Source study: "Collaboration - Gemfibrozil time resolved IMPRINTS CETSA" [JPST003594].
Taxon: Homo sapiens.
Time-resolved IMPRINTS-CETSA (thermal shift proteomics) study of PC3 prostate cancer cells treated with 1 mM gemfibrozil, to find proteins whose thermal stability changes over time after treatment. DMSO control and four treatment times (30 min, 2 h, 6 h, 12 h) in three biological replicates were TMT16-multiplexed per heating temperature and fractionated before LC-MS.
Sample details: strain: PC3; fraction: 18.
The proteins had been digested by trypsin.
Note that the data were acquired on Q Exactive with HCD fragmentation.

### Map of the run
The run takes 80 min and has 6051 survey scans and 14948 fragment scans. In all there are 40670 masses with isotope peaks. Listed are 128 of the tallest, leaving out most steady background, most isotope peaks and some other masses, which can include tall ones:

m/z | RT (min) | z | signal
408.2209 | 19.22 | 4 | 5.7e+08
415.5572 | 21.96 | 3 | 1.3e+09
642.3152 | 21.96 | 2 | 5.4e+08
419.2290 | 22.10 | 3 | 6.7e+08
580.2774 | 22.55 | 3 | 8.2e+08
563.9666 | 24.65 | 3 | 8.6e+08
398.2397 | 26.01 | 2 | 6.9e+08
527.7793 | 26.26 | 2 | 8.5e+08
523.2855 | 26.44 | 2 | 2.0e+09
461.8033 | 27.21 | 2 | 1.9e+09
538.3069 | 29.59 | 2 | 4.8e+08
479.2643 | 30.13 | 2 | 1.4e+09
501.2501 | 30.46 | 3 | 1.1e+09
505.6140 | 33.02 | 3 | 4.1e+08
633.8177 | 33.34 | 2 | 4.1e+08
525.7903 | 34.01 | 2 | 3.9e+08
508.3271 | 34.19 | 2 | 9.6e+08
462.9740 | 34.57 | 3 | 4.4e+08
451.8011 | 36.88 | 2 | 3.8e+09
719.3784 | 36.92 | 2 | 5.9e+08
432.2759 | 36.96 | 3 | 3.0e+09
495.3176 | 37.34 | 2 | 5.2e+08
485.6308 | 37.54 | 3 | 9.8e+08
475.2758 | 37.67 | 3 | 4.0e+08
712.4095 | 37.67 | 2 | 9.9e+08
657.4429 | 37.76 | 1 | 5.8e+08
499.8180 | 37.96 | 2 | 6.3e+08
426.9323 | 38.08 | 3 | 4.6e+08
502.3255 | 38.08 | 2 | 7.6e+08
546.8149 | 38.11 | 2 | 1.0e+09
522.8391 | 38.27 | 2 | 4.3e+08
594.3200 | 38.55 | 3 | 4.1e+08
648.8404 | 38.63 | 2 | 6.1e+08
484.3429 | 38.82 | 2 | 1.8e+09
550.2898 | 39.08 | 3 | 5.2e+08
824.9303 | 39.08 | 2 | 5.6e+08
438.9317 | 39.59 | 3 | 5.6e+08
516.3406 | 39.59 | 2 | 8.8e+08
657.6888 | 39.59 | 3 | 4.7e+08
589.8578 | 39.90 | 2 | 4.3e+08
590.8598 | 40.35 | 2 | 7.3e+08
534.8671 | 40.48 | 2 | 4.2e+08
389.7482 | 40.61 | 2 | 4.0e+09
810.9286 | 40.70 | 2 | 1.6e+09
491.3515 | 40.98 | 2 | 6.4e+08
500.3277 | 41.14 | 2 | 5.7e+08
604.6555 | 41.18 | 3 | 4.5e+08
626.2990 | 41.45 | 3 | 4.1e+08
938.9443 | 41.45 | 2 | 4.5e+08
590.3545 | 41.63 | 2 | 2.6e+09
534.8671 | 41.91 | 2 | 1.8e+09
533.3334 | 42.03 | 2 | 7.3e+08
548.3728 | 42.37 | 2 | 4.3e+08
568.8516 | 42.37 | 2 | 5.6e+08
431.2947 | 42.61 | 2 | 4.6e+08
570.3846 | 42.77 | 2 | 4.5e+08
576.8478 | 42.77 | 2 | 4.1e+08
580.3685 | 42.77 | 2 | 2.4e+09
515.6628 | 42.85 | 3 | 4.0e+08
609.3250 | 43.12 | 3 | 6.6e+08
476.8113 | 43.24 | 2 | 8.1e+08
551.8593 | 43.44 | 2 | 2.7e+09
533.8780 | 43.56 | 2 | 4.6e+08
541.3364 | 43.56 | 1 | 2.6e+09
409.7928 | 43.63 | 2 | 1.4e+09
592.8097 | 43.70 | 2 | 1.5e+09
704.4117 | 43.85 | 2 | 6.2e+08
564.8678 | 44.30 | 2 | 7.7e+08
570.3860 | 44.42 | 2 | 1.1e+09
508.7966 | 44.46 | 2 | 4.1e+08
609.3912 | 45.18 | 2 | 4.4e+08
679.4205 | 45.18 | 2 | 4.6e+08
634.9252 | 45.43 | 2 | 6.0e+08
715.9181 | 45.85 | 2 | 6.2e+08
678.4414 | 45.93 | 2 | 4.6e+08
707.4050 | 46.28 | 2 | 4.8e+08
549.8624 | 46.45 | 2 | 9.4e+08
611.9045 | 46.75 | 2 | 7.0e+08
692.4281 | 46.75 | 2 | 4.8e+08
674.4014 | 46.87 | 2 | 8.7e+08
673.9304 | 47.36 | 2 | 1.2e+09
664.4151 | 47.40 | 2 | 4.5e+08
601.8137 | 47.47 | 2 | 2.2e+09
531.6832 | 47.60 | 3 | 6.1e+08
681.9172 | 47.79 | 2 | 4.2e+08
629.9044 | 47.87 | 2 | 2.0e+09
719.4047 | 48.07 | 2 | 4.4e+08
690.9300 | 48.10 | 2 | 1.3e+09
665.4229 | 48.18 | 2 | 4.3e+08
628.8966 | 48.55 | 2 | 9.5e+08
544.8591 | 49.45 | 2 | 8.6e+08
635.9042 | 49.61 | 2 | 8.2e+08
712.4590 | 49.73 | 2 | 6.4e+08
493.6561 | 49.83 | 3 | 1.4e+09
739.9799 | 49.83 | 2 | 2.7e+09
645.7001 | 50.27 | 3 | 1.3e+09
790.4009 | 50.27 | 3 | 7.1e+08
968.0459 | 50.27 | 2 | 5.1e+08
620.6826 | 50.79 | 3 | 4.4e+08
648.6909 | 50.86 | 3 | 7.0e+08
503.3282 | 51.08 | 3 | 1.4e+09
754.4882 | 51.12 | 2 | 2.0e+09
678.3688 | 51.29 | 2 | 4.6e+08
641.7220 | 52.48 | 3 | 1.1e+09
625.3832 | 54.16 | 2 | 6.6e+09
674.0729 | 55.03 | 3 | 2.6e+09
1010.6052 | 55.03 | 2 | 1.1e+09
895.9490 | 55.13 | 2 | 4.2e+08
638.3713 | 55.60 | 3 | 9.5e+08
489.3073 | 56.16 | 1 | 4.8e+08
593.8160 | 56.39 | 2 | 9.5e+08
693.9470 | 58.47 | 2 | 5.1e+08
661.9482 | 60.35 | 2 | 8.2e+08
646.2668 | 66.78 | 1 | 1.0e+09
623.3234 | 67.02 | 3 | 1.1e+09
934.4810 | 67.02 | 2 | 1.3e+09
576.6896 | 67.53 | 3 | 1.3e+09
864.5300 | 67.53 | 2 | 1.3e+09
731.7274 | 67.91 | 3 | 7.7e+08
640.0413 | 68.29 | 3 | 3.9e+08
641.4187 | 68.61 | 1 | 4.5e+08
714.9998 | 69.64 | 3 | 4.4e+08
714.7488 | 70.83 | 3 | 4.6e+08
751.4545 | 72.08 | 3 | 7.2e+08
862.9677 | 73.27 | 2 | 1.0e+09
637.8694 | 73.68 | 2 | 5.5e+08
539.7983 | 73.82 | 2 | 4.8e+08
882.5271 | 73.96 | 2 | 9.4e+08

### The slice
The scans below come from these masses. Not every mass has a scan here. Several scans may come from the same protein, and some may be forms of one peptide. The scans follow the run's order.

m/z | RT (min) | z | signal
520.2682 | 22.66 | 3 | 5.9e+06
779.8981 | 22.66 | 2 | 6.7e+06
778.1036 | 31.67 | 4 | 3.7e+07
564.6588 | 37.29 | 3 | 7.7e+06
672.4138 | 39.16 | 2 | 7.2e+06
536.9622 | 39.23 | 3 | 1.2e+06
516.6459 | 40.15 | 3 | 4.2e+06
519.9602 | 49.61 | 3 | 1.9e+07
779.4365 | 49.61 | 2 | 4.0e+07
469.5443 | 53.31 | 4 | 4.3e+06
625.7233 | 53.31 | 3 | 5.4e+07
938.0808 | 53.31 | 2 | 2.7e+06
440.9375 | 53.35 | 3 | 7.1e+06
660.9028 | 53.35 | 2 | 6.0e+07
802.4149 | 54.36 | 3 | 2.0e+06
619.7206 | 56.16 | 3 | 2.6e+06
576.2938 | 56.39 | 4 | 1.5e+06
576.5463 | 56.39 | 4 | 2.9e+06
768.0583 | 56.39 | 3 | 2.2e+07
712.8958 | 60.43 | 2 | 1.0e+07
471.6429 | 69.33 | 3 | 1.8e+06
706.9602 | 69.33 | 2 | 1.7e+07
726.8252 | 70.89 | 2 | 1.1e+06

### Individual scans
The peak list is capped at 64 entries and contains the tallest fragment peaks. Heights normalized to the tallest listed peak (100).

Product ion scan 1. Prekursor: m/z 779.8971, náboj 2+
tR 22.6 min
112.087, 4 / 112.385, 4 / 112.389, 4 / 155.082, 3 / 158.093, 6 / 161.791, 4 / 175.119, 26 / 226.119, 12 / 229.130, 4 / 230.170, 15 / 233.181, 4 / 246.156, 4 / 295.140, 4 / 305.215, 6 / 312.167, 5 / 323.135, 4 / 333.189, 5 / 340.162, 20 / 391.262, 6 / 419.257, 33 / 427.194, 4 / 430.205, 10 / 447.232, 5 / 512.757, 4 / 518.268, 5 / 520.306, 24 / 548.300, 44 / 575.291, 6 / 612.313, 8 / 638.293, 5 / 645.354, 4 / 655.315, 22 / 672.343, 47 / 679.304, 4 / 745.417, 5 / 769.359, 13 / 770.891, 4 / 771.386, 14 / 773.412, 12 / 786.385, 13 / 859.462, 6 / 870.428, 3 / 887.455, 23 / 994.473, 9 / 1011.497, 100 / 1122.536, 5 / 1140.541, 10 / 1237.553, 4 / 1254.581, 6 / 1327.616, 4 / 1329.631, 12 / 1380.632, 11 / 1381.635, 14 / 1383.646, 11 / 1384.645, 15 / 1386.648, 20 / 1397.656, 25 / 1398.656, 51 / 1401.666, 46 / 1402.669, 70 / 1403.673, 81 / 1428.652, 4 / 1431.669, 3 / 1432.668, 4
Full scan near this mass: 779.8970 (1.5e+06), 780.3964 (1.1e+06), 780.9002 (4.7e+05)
Leading candidate: (+304.21)-NEPQNPGANSAR (99%)
Protein: Ras-related protein Rab-5A (RAB5A, P20339)
Fragment annotation: y1 at 175.119, y2 at 246.156, y3 at 333.189, y4 at 447.232, y5 at 518.268, y6 at 575.291, y7 at 672.343, y8 at 786.385, y10 at 1011.497, y11 at 1140.541, b1 at 419.257, b2 at 548.300, b3 at 645.354, b4 at 773.412, b5 at 887.455, y1-NH3 at 158.093, y2-NH3 at 229.130, y4-NH3 at 430.205, y7-NH3 at 655.315, y8-NH3 at 769.359, y10-NH3 at 994.473, y11-H2O at 1122.536, b5-NH3 at 870.428, a1 at 391.262, a2 at 520.306, a4 at 745.417, a5 at 859.462, p-H2O++ at 770.891, p-NH3++ at 771.386, int PG at 155.082, int PQ at 226.119, int PQN at 340.162, int PGANS at 427.194, Imm-R-NH3 at 112.087, cleaved tag at 305.215

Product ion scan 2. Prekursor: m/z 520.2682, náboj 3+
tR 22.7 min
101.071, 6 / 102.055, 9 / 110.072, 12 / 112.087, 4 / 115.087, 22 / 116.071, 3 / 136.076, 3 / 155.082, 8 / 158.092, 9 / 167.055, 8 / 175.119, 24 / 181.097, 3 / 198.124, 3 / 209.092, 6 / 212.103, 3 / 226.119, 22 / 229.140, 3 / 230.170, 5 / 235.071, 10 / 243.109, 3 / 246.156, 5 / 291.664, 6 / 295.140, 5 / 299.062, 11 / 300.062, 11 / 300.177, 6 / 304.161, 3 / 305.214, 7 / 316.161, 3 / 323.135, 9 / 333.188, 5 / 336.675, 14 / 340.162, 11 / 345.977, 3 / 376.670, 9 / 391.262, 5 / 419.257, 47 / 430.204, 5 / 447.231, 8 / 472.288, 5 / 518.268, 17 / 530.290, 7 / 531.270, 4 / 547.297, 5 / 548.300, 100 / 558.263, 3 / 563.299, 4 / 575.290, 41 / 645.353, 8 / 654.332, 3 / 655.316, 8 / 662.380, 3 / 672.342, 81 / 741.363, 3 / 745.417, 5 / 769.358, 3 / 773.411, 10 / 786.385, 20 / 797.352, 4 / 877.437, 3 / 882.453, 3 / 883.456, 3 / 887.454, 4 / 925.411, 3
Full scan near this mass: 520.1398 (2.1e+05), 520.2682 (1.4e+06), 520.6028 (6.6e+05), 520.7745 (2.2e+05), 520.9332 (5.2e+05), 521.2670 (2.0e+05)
Same neutral mass as scan 1, in a different charge state and at about the same time. Recurring here: scan 1's y1, y2, y3, y4, y5, y6, y7 and y8.
Leading candidate: (+304.21)-NEPQNPGANSAR (99%)
Protein: Ras-related protein Rab-5A (RAB5A, P20339)
Fragment annotation: y1 at 175.119, y2 at 246.156, y3 at 333.188, y4 at 447.231, y5 at 518.268, y6 at 575.290, y7 at 672.342, y7++ at 336.675, y8 at 786.385, b1 at 419.257, b2 at 548.300, b3 at 645.353, b4 at 773.411, b5 at 887.454, y1-NH3 at 158.092, y3-NH3 at 316.161, y4-NH3 at 430.204, y6-NH3 at 558.263, y7-H2O at 654.332, y7-NH3 at 655.316, y8-NH3 at 769.358, b2-H2O at 530.290, b2-NH3 at 531.270, a1 at 391.262, a4 at 745.417, int PG at 155.082, int PQ-CO at 198.124, int NP at 212.103, int PQ at 226.119, int QN at 243.109, int PQN at 340.162, Imm-Q at 101.071, Imm-E at 102.055, Imm-R-NH3 at 112.087, cleaved tag at 305.214

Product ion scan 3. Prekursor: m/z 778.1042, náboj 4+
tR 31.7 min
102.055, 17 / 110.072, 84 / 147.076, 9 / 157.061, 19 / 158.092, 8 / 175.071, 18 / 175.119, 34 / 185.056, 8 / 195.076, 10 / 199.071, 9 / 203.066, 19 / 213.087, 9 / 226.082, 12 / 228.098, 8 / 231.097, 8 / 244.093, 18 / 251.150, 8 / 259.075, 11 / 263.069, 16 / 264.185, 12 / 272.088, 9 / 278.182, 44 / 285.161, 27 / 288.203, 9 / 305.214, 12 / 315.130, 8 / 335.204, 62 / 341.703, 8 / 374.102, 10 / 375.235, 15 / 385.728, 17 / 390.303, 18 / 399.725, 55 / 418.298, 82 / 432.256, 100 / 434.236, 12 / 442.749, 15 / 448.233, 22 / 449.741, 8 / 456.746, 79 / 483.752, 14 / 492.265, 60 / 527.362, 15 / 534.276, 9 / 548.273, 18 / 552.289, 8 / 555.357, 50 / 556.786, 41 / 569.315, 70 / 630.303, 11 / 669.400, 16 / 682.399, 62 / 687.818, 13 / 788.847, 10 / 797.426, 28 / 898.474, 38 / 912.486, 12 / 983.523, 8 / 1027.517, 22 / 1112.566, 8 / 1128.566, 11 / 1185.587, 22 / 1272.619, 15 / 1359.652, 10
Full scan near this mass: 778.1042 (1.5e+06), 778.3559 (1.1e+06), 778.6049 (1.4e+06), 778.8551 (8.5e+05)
Leading candidate: (+304.21)-LHNENAEM(+15.99)DSDSSSSGTETDLHGSLR (99%)
Protein: Ubiquitin-conjugating enzyme E2 Z (UBE2Z, Q9H832)
Fragment annotation: y1 at 175.119, y2 at 288.203, y3 at 375.235, y4 at 432.256, y5 at 569.315, y5++ at 285.161, y6 at 682.399, y6++ at 341.703, y7 at 797.426, y8 at 898.474, y8++ at 449.741, y9 at 1027.517, y10 at 1128.566, y11 at 1185.587, y12 at 1272.619, y13 at 1359.652, b1 at 418.298, b2 at 555.357, b2++ at 278.182, b3 at 669.400, b3++ at 335.204, b4++ at 399.725, b5 at 912.486, b5++ at 456.746, b6 at 983.523, b6++ at 492.265, b7 at 1112.566, b7++ at 556.786, b8++ at 630.303, b9++ at 687.818, b11++ at 788.847, y1-NH3 at 158.092, y5-NH3 at 552.289, b5-NH3++ at 448.233, b6-NH3++ at 483.752, b7-NH3++ at 548.273, a1 at 390.303, a2 at 527.362, int SS-CO at 147.076, int SS-H2O at 157.061, int SS at 175.071, int DS-H2O at 185.056, int DS at 203.066, int TE-H2O at 213.087, int NE-H2O at 226.082, int TE at 231.097, int NE at 244.093, int LH at 251.150, int M(+15.99)D at 263.069, int ENA at 315.130, Imm-E at 102.055, Imm-H at 110.072, cleaved tag at 305.214

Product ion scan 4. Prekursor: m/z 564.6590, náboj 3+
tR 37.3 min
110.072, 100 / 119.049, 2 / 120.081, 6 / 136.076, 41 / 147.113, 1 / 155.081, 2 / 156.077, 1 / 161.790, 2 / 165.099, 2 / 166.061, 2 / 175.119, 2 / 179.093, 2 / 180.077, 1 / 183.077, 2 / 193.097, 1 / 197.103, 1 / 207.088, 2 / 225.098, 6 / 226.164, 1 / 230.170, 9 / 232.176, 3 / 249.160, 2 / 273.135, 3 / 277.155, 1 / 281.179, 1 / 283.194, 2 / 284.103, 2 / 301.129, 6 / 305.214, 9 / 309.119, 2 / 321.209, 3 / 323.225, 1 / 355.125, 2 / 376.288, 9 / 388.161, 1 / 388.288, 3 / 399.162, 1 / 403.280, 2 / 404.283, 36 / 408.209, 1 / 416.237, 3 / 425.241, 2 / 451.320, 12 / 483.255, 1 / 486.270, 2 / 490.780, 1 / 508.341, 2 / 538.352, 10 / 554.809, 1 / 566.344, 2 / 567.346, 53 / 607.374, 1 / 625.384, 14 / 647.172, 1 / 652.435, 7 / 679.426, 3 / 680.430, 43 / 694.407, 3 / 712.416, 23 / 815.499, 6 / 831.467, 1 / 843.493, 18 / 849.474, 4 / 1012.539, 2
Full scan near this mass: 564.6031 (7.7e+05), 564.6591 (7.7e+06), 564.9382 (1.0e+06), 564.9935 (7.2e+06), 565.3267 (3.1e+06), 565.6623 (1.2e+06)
Leading candidate: (+304.21)-VYIYHSSSK(+304.21) (99%)
Protein: Integrin alpha-3 (ITGA3, P26006)
Fragment annotation: y1 at 451.320, y1++ at 226.164, y2 at 538.352, y3 at 625.384, y4 at 712.416, y5 at 849.474, y5++ at 425.241, y6 at 1012.539, b1 at 404.283, b2 at 567.346, b3 at 680.430, b4 at 843.493, b5++ at 490.780, y3-H2O at 607.374, y4-H2O at 694.407, y5-H2O at 831.467, y5-H2O++ at 416.237, a1 at 376.288, a3 at 652.435, a4 at 815.499, int HS-CO at 197.103, int HS-H2O at 207.088, int HS at 225.098, int YI-CO at 249.160, int YH-CO at 273.135, int YI at 277.155, int YH at 301.129, int YHS at 388.161, int HSSS at 399.162, Imm-H at 110.072, Imm-Y at 136.076, cleaved tag at 305.214

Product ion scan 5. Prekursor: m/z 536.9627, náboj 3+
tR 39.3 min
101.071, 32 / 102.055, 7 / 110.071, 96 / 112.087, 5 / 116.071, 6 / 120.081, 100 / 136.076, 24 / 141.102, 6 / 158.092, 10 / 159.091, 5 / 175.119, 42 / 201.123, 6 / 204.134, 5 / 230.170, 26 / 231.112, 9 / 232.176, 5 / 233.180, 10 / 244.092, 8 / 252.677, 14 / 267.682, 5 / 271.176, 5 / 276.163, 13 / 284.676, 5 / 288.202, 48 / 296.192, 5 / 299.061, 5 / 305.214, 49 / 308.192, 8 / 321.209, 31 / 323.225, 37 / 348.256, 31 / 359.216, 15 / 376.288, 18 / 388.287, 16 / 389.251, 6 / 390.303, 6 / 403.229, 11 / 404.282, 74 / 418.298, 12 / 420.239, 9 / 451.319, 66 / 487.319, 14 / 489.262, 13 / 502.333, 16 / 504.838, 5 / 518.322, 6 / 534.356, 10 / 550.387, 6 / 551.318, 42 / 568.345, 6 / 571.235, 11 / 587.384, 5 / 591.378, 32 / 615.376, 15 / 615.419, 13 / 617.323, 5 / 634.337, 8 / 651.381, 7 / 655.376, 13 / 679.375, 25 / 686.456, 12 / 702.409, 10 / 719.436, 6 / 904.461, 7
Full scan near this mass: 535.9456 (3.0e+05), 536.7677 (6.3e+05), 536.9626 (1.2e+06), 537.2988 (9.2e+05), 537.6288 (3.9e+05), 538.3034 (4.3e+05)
Leading candidate: (+304.21)-VM(+15.99)QFQGM(+15.99)K(+304.21) (95%)
Protein: Legumain (LGMN, Q99538)
Fragment annotation: y1 at 451.319, y3 at 655.376, b1 at 404.282, b2 at 551.318, b3 at 679.375, y2-CH4SO at 534.356, y3-CH4SO at 591.378, y4-CH4SO at 719.436, b2-CH4SO at 487.319, b3-CH4SO at 615.376, a1 at 376.288, a3 at 651.381, Imm-Q at 101.071, Imm-F at 120.081, cleaved tag at 305.214

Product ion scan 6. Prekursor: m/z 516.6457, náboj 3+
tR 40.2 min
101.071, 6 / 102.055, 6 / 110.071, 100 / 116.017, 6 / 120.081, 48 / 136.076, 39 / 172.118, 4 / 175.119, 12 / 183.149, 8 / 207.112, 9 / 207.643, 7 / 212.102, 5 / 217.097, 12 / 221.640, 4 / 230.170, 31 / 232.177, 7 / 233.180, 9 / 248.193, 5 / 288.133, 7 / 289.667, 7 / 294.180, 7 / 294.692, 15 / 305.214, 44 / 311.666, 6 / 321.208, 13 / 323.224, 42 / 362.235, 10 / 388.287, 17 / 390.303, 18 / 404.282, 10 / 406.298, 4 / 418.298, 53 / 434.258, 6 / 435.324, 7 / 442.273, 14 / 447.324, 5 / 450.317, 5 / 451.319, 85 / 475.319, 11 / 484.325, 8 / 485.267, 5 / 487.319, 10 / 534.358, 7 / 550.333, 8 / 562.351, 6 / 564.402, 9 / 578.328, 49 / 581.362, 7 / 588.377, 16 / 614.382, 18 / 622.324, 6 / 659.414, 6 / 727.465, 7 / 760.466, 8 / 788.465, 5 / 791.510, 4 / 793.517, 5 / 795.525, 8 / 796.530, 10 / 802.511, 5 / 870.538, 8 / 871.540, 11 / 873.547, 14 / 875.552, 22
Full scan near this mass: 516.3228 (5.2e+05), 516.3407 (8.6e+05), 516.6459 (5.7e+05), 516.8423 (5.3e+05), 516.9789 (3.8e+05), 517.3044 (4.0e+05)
Leading candidate: (+304.21)-LC(+57.02)PLTAHK(+304.21) (99%)
Protein: Integrin alpha-3 (ITGA3, P26006)
Fragment annotation: y1 at 451.319, y2 at 588.377, y2++ at 294.692, y3 at 659.414, y4 at 760.466, y5 at 873.547, b1 at 418.298, b2 at 578.328, b4 at 788.465, a1 at 390.303, a2 at 550.333, Imm-H at 110.071, cleaved tag at 305.214

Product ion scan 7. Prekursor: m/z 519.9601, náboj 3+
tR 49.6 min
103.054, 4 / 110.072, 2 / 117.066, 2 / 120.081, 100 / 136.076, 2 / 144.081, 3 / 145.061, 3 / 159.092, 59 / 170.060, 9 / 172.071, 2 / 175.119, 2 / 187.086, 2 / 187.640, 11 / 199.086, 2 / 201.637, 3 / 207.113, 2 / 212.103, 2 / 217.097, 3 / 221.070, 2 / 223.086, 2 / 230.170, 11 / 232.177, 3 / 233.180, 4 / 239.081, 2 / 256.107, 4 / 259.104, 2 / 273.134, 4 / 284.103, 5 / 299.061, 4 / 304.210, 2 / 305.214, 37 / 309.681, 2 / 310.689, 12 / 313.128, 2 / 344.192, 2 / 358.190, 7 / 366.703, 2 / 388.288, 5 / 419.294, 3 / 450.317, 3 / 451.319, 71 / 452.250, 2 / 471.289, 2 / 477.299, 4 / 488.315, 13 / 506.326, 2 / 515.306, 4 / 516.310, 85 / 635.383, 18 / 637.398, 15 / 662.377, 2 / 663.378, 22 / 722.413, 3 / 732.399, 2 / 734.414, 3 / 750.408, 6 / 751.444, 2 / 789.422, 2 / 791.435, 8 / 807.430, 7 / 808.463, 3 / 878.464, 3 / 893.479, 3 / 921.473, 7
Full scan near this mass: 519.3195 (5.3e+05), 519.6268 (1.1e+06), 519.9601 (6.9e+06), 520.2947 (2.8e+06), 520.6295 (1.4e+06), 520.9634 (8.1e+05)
Leading candidate: (+304.21)-PNFSGNWK(+304.21) (99%)
Protein: Cellular retinoic acid-binding protein 2 (CRABP2, P29373)
Fragment annotation: y1 at 451.319, y2 at 637.398, y3 at 751.444, y4 at 808.463, b2 at 516.310, b3 at 663.378, b4 at 750.408, b5 at 807.430, b6 at 921.473, y2-NH3++ at 310.689, y3-NH3 at 734.414, y4-NH3 at 791.435, y5-NH3 at 878.464, b4-H2O at 732.399, b5-H2O at 789.422, a2 at 488.315, a3 at 635.383, a4 at 722.413, a6 at 893.479, int SG-CO at 117.066, int SG at 145.061, int GN at 172.071, int SGN at 259.104, Imm-F at 120.081, Imm-W at 159.092, cleaved tag at 305.214

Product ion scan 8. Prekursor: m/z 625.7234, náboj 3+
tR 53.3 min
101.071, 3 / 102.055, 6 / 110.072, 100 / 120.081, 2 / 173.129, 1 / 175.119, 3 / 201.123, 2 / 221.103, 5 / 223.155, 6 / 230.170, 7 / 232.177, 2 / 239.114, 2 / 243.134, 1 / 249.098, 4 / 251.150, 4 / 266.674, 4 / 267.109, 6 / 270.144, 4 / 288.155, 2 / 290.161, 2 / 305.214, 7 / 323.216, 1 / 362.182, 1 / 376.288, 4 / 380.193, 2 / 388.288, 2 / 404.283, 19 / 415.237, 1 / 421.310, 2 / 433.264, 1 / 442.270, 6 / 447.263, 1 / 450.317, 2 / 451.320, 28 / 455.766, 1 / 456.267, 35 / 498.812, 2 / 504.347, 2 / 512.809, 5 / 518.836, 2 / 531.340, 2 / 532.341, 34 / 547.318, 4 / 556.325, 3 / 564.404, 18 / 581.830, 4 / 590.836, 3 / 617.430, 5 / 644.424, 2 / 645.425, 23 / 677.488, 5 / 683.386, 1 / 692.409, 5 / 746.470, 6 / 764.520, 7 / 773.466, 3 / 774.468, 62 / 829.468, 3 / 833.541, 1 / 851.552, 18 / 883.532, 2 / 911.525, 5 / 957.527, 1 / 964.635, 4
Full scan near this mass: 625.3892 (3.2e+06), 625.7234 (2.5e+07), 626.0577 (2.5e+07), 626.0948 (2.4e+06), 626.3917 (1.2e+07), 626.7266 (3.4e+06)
Leading candidate: (+304.21)-VQIEHISSLIK(+304.21) (99%)
Protein: 26S proteasome non-ATPase regulatory subunit 11 (PSMD11, O00231)
Fragment annotation: y1 at 451.320, y2 at 564.404, y3 at 677.488, y4 at 764.520, y5 at 851.552, y6 at 964.635, b1 at 404.283, b2 at 532.341, b3 at 645.425, b4 at 774.468, b5 at 911.525, b5++ at 456.267, b6++ at 512.809, b7++ at 556.325, y5-H2O at 833.541, b5-H2O++ at 447.263, b7-H2O++ at 547.318, b8-H2O++ at 590.836, a1 at 376.288, a2 at 504.347, a3 at 617.430, a4 at 746.470, a5 at 883.532, int IS-CO at 173.129, int IS at 201.123, int HI-CO at 223.155, int EH-CO at 239.114, int IE at 243.134, int EH-H2O at 249.098, int HI at 251.150, int EH at 267.109, int ISS-H2O at 270.144, int ISS at 288.155, int IEH-H2O at 362.182, int IEH at 380.193, Imm-Q at 101.071, Imm-E at 102.055, Imm-H at 110.072, cleaved tag at 305.214

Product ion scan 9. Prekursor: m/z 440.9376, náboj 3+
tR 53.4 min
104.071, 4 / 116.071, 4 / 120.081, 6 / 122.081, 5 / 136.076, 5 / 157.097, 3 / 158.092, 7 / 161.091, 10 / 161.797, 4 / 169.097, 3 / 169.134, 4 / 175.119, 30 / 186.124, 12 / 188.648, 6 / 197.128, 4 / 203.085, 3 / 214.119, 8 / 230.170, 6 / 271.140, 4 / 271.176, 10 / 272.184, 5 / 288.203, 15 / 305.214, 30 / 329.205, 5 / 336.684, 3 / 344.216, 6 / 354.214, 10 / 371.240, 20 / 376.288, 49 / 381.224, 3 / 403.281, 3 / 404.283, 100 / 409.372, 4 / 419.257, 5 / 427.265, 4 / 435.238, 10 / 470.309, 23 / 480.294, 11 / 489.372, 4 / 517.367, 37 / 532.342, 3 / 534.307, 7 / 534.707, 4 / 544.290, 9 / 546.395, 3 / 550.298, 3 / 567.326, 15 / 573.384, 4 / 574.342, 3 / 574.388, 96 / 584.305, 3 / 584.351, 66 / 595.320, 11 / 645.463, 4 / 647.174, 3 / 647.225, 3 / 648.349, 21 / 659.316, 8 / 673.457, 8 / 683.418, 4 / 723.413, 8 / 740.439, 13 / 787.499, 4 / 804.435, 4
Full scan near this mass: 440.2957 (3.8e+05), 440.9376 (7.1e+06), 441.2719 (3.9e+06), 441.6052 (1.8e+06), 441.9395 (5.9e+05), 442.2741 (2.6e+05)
Leading candidate: (+304.21)-VLGVNVM(+15.99)LR (99%)
Protein: Cellular retinoic acid-binding protein 2 (CRABP2, P29373)
Fragment annotation: y1 at 175.119, y2 at 288.203, y3 at 435.238, y4 at 534.307, y5 at 648.349, y7 at 804.435, b1 at 404.283, b2 at 517.367, b3 at 574.388, b4 at 673.457, b5 at 787.499, y1-NH3 at 158.092, y2-NH3 at 271.176, y3-CH4SO at 371.240, y4-CH4SO at 470.309, y5-CH4SO at 584.351, y6-CH4SO at 683.418, y7-CH4SO at 740.439, a1 at 376.288, a2 at 489.372, a3 at 546.395, a4 at 645.463, int GV at 157.097, int VN-CO at 186.124, int VN at 214.119, int GVN at 271.140, cleaved tag at 305.214

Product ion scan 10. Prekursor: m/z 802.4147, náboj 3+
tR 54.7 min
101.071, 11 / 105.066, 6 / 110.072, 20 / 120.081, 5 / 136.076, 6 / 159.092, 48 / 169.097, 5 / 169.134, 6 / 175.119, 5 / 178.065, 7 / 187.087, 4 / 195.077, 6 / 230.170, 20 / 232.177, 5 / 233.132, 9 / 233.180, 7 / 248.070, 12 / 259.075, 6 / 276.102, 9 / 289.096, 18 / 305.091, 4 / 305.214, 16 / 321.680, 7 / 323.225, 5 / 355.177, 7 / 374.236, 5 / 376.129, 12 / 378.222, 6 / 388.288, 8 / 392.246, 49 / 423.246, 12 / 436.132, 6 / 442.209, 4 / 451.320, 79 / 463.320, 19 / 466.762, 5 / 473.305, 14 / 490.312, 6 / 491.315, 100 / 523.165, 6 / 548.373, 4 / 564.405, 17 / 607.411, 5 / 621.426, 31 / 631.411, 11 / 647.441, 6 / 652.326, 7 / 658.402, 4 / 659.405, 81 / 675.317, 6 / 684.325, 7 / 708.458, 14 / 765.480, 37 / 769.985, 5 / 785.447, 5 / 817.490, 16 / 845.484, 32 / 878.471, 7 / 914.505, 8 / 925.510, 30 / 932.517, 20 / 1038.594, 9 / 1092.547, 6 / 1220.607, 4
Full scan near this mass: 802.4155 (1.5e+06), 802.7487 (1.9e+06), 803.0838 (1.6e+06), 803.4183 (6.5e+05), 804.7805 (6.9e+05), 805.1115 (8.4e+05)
Leading candidate: (+304.21)-SVPAWSC(+57.02)QM(+15.99)IC(+57.02)GSGLK(+304.21) (99%)
Protein: Acetyl-CoA acetyltransferase, cytosolic (ACAT2, Q9BWD1)
Fragment annotation: y1 at 451.320, y2 at 564.405, y3 at 621.426, y4 at 708.458, y5 at 765.480, y6 at 925.510, y7 at 1038.594, b1 at 392.246, b2 at 491.315, b4 at 659.405, b5 at 845.484, b6 at 932.517, b7 at 1092.547, b8 at 1220.607, y5-H2O++ at 374.236, b2-H2O at 473.305, b6-H2O at 914.505, a2 at 463.320, a4 at 631.411, a5 at 817.490, int PA at 169.097, int SC(+57.02) at 248.070, int QM(+15.99) at 276.102, int C(+57.02)Q at 289.096, int C(+57.02)GS at 305.091, int PAW at 355.177, int SC(+57.02)Q at 376.129, int C(+57.02)QM(+15.99) at 436.132, int PAWS at 442.209, int SC(+57.02)QM(+15.99) at 523.165, Imm-Q at 101.071, Imm-W at 159.092, cleaved tag at 305.214

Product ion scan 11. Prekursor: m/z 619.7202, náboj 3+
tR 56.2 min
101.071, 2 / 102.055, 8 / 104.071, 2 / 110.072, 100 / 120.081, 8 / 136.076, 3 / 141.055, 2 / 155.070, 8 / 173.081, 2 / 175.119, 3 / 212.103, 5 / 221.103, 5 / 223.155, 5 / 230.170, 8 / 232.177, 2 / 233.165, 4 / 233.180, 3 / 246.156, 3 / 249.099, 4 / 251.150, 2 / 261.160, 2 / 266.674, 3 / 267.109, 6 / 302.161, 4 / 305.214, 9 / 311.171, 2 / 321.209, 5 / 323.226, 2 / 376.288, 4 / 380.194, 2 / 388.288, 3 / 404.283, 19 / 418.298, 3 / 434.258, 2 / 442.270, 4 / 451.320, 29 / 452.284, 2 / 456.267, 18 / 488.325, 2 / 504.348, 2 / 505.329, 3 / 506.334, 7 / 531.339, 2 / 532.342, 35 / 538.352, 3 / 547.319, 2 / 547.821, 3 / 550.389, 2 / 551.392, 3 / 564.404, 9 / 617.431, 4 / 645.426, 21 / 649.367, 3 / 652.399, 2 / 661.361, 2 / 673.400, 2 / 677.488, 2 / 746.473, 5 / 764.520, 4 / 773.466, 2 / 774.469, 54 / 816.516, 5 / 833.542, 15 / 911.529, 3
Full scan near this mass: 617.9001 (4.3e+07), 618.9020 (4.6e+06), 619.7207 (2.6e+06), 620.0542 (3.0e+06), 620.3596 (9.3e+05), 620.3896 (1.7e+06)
Compared with scan 8, this peptide measures about 18.01 Da lighter. The peaks in common include that scan's b3, b4, b5, b5++, y1, y2, y3 and y4. Shifted by that mass, divided by the ion's charge: scan 8's b7++ to 547.319, y5 to 833.542.
Leading candidate: (+304.21)-VQIEHIS(-18.01)SLIK(+304.21) (90%)
Protein: 26S proteasome non-ATPase regulatory subunit 11 (PSMD11, O00231)
Fragment annotation: y1 at 451.320, y2 at 564.404, y3 at 677.488, y4 at 764.520, y5 at 833.542, b1 at 404.283, b2 at 532.342, b3 at 645.426, b4 at 774.469, b5 at 911.529, b5++ at 456.267, b7++ at 547.319, y5-NH3 at 816.516, a1 at 376.288, a2 at 504.348, a3 at 617.431, a4 at 746.473, int HI-CO at 223.155, int EH-H2O at 249.099, int HI at 251.150, int EH at 267.109, int IEH at 380.194, Imm-Q at 101.071, Imm-E at 102.055, Imm-H at 110.072, cleaved tag at 305.214, b7++ M+1 at 547.821

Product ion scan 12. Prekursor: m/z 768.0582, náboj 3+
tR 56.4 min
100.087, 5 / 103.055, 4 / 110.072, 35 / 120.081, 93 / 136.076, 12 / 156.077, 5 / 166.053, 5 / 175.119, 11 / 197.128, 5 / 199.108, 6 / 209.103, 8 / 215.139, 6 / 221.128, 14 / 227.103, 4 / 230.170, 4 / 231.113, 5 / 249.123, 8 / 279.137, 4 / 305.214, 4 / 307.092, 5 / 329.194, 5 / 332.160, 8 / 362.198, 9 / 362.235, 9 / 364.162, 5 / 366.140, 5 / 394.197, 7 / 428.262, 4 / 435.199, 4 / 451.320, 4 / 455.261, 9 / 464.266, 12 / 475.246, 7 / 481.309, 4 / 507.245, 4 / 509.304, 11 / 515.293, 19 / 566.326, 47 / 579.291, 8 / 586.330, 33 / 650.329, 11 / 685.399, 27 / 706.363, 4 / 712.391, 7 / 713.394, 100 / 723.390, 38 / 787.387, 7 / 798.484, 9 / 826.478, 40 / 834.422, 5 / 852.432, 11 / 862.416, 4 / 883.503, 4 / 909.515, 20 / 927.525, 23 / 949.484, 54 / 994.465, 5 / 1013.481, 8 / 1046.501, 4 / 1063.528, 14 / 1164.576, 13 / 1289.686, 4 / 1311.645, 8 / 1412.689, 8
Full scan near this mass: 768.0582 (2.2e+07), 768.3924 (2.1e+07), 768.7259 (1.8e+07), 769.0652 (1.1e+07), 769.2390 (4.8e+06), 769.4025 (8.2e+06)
Leading candidate: (+304.21)-GFGFITFTNPEHASVAM(+15.99)R (99%)
Protein: RNA-binding protein 3 (RBM3, P98179)
Fragment annotation: y1 at 175.119, y5 at 579.291, y6 at 650.329, y7 at 787.387, y7++ at 394.197, y9 at 1013.481, y9++ at 507.245, b1 at 362.235, b2 at 509.304, b3 at 566.326, b4 at 713.394, b5 at 826.478, b6 at 927.525, b9 at 1289.686, y3-CH4SO at 329.194, y4-CH4SO at 428.262, y5-CH4SO at 515.293, y6-CH4SO at 586.330, y7-CH4SO at 723.390, y7-CH4SO++ at 362.198, y8-CH4SO at 852.432, y9-CH4SO at 949.484, y9-CH4SO++ at 475.246, y10-CH4SO at 1063.528, y11-CH4SO at 1164.576, y12-CH4SO at 1311.645, y13-CH4SO at 1412.689, b6-H2O at 909.515, a2 at 481.309, a4 at 685.399, a5 at 798.484, int IT-H2O at 197.128, int PE-CO at 199.108, int HA at 209.103, int IT at 215.139, int TF-CO at 221.128, int PE at 227.103, int TF-H2O at 231.113, int TF at 249.123, int PEH at 364.162, int PEHA at 435.199, Imm-H at 110.072, Imm-F at 120.081, cleaved tag at 305.214

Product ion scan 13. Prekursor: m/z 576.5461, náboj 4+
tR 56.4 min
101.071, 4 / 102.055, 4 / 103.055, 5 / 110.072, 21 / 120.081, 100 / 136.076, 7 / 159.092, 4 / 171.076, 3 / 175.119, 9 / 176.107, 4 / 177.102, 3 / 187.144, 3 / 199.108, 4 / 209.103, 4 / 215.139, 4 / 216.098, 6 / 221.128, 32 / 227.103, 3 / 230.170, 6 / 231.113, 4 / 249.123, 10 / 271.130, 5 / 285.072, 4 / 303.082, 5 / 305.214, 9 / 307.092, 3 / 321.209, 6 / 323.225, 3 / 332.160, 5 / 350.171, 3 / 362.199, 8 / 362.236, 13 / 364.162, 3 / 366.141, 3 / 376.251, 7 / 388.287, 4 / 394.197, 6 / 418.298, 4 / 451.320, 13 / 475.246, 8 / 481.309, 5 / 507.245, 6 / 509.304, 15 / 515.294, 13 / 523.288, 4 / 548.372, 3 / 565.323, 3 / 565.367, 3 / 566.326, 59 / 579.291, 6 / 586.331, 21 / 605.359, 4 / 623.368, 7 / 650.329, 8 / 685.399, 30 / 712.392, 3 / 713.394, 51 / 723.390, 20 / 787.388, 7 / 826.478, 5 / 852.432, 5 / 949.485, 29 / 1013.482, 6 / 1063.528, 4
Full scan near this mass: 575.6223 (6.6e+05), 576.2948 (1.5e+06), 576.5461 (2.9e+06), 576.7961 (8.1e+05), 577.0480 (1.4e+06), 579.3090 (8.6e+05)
Leading candidate: (+304.21)-GFGFITFTNPEHASVAM(+15.99)R isolated at M+1 (99%)
Protein: RNA-binding protein 3 (RBM3, P98179)
Fragment annotation: y1 at 175.119, y5 at 579.291, y6 at 650.329, y7 at 787.388, y7++ at 394.197, y9 at 1013.482, y9++ at 507.245, b1 at 362.236, b2 at 509.304, b3 at 566.326, b4 at 713.394, b5 at 826.478, y5-CH4SO at 515.294, y6-CH4SO at 586.331, y7-CH4SO at 723.390, y7-CH4SO++ at 362.199, y8-CH4SO at 852.432, y9-CH4SO at 949.485, y9-CH4SO++ at 475.246, y10-CH4SO at 1063.528, a2 at 481.309, a4 at 685.399, int IT-CO at 187.144, int PE-CO at 199.108, int HA at 209.103, int IT at 215.139, int TN at 216.098, int TF-CO at 221.128, int PE at 227.103, int TF-H2O at 231.113, int TF at 249.123, int TFT-H2O at 332.160, int TFT at 350.171, int PEH at 364.162, Imm-E at 102.055, Imm-H at 110.072, Imm-F at 120.081, cleaved tag at 305.214

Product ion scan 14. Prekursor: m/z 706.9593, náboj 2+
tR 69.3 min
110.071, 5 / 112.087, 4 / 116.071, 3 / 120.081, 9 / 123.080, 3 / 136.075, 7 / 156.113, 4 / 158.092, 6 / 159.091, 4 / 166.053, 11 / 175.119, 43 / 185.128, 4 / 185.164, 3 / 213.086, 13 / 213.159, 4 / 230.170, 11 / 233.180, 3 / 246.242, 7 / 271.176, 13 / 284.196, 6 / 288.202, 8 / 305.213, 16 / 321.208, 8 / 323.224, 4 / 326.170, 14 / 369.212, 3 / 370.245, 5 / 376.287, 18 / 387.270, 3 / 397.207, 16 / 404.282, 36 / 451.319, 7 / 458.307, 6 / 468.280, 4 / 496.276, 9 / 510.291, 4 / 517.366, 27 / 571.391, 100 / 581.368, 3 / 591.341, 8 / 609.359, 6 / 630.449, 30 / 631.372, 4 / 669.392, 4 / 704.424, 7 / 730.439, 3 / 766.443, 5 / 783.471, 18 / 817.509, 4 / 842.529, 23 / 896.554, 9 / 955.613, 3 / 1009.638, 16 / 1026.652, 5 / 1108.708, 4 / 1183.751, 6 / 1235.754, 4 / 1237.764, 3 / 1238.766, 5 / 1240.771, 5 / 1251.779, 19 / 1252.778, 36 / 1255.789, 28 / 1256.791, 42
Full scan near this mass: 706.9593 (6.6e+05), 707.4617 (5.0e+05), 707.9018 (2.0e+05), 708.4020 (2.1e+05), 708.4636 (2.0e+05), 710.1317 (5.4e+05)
Leading candidate: (+304.21)-VILPDLAVLR (99%)
Protein: 1-phosphatidylinositol 4,5-bisphosphate phosphodiesterase beta-4 (PLCB4, Q15147)
Fragment annotation: y1 at 175.119, y2 at 288.202, y3 at 387.270, y4 at 458.307, y5 at 571.391, y7 at 783.471, y8 at 896.554, y9 at 1009.638, b1 at 404.282, b2 at 517.366, b3 at 630.449, b5 at 842.529, b6 at 955.613, b7 at 1026.652, y1-NH3 at 158.092, y2-NH3 at 271.176, y3-NH3 at 370.245, y6-NH3 at 669.392, y7-NH3 at 766.443, a1 at 376.287, int LA at 185.128, int VL-CO at 185.164, int PD at 213.086, int VL at 213.159, int LAV at 284.196, int LPD at 326.170, int PDLA at 397.207, int PDLAV at 496.276, int PDLAVL at 609.359, Imm-R-NH3 at 112.087, cleaved tag at 305.213

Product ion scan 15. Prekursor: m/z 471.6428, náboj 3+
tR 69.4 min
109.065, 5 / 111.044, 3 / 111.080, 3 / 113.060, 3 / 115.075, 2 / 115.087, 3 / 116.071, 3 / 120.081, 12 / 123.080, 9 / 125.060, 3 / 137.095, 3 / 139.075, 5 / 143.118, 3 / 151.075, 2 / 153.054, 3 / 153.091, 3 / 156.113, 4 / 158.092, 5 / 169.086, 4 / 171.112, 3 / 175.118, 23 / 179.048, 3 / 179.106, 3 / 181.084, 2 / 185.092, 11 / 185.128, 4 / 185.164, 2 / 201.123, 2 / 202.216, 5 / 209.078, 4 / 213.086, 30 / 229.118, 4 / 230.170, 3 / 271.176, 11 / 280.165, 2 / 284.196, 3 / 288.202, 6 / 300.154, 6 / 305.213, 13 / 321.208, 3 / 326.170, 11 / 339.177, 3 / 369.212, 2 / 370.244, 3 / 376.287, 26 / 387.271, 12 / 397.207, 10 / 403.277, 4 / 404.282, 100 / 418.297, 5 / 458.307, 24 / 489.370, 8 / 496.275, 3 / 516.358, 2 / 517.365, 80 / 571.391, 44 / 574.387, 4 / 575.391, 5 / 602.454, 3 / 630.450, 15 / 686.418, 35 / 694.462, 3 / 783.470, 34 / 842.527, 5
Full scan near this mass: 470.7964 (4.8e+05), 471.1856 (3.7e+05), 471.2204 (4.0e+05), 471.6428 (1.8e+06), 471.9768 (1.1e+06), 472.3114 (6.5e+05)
Same neutral mass as scan 14, at another charge and at about the same time. Recurring here: scan 14's b3, b5, y1, y2, y3, y4, y5 and y7.
Leading candidate: (+304.21)-VILPDLAVLR (99%)
Protein: 1-phosphatidylinositol 4,5-bisphosphate phosphodiesterase beta-4 (PLCB4, Q15147)
Fragment annotation: y1 at 175.118, y2 at 288.202, y3 at 387.271, y4 at 458.307, y5 at 571.391, y6 at 686.418, y7 at 783.470, b1 at 404.282, b2 at 517.365, b3 at 630.450, b5 at 842.527, y1-NH3 at 158.092, y2-NH3 at 271.176, y3-NH3 at 370.244, a1 at 376.287, a2 at 489.370, a3 at 602.454, int AV-CO at 143.118, int AV at 171.112, int PD-CO at 185.092, int LA at 185.128, int DL-CO at 201.123, int PD at 213.086, int DL at 229.118, int LAV at 284.196, int DLA at 300.154, int LPD at 326.170, int PDLA at 397.207, int PDLAV at 496.275, cleaved tag at 305.213

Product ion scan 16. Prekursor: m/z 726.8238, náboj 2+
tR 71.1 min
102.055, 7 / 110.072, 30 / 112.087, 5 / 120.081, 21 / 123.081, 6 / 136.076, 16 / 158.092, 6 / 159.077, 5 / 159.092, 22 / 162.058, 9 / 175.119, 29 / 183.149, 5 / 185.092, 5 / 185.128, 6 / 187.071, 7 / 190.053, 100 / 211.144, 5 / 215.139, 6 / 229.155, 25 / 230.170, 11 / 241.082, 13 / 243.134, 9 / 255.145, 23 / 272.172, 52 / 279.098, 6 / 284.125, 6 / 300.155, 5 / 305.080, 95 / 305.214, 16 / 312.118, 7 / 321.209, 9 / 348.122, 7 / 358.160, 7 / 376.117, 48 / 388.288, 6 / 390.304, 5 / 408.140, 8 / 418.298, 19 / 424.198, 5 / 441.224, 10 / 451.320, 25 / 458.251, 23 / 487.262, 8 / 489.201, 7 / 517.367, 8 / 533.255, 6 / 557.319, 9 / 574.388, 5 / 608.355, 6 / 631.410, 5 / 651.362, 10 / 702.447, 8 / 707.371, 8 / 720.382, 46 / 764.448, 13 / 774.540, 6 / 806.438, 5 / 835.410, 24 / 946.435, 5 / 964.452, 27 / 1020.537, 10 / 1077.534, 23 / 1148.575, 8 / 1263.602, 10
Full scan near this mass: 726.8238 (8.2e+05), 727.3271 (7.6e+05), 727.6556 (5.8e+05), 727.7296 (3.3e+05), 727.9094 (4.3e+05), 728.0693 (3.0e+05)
Leading candidate: (+42.01)-M(+15.99)DALEDYVWPR (99%)
Protein: tRNA (34-2'-O)-methyltransferase regulator WDR6 (WDR6, Q9NNW5)
Fragment annotation: y1 at 175.119, y2 at 272.172, y3 at 458.251, y4 at 557.319, y5 at 720.382, y6 at 835.410, y7 at 964.452, y8 at 1077.534, y9 at 1148.575, y10 at 1263.602, b1 at 190.053, b2 at 305.080, b3 at 376.117, b4 at 489.201, y1-NH3 at 158.092, y2-NH3 at 255.145, y3-NH3 at 441.224, y7-H2O at 946.435, b2-CH4SO at 241.082, b3-CH4SO at 312.118, a1 at 162.058, a3 at 348.122, int DA-CO at 159.077, int AL at 185.128, int DA at 187.071, int LE-CO at 215.139, int LE at 243.134, int DY at 279.098, int DAL at 300.155, int LED at 358.160, int EDY at 408.140, Imm-E at 102.055, Imm-R-NH3 at 112.087, Imm-Y at 136.076, Imm-W at 159.092

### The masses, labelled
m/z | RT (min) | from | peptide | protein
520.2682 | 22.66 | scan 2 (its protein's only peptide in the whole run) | (+304.21)-NEPQNPGANSAR | RAB5A (rests on one peptide)
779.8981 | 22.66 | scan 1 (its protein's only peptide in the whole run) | (+304.21)-NEPQNPGANSAR | RAB5A (rests on one peptide)
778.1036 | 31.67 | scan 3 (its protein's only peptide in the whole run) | (+304.21)-LHNENAEM(+15.99)DSDSSSSGTETDLHGSLR | UBE2Z (rests on one peptide)
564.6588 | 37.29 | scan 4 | (+304.21)-VYIYHSSSK(+304.21) | ITGA3
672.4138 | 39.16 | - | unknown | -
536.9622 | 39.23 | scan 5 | (+304.21)-VM(+15.99)QFQGM(+15.99)K(+304.21) | LGMN
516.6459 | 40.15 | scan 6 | (+304.21)-LC(+57.02)PLTAHK(+304.21) | ITGA3
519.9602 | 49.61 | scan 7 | (+304.21)-PNFSGNWK(+304.21) | CRABP2
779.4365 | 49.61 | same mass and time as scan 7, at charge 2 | (+304.21)-PNFSGNWK(+304.21) | CRABP2
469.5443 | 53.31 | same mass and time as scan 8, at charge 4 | (+304.21)-VQIEHISSLIK(+304.21) | PSMD11
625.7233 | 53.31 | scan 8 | (+304.21)-VQIEHISSLIK(+304.21) | PSMD11
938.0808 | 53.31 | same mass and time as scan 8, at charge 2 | (+304.21)-VQIEHISSLIK(+304.21) | PSMD11
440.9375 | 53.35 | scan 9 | (+304.21)-VLGVNVM(+15.99)LR | CRABP2
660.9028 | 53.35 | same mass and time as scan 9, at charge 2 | (+304.21)-VLGVNVM(+15.99)LR | CRABP2
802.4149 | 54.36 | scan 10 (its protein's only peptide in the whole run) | (+304.21)-SVPAWSC(+57.02)QM(+15.99)IC(+57.02)GSGLK(+304.21) | ACAT2 (rests on one peptide)
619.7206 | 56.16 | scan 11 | (+304.21)-VQIEHIS(-18.01)SLIK(+304.21) | PSMD11
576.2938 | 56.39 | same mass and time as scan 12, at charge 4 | (+304.21)-GFGFITFTNPEHASVAM(+15.99)R | RBM3
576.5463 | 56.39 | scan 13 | (+304.21)-GFGFITFTNPEHASVAM(+15.99)R isolated at M+1 | RBM3
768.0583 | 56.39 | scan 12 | (+304.21)-GFGFITFTNPEHASVAM(+15.99)R | RBM3
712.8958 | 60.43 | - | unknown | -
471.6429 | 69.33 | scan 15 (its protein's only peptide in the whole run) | (+304.21)-VILPDLAVLR | PLCB4 (rests on one peptide)
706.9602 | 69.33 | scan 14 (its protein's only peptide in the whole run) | (+304.21)-VILPDLAVLR | PLCB4 (rests on one peptide)
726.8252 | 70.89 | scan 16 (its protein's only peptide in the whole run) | (+42.01)-M(+15.99)DALEDYVWPR | WDR6 (rests on one peptide)

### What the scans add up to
- Scans 4 and 6: 2 peptides of Integrin alpha-3 (ITGA3, P26006). These scans cover residues 93-100 and 399-407 of its 1051 residues.
- Scans 7 and 9: 2 peptides of Cellular retinoic acid-binding protein 2 (CRABP2, P29373). These scans cover residues 2-9 and 22-30 of its 138 residues.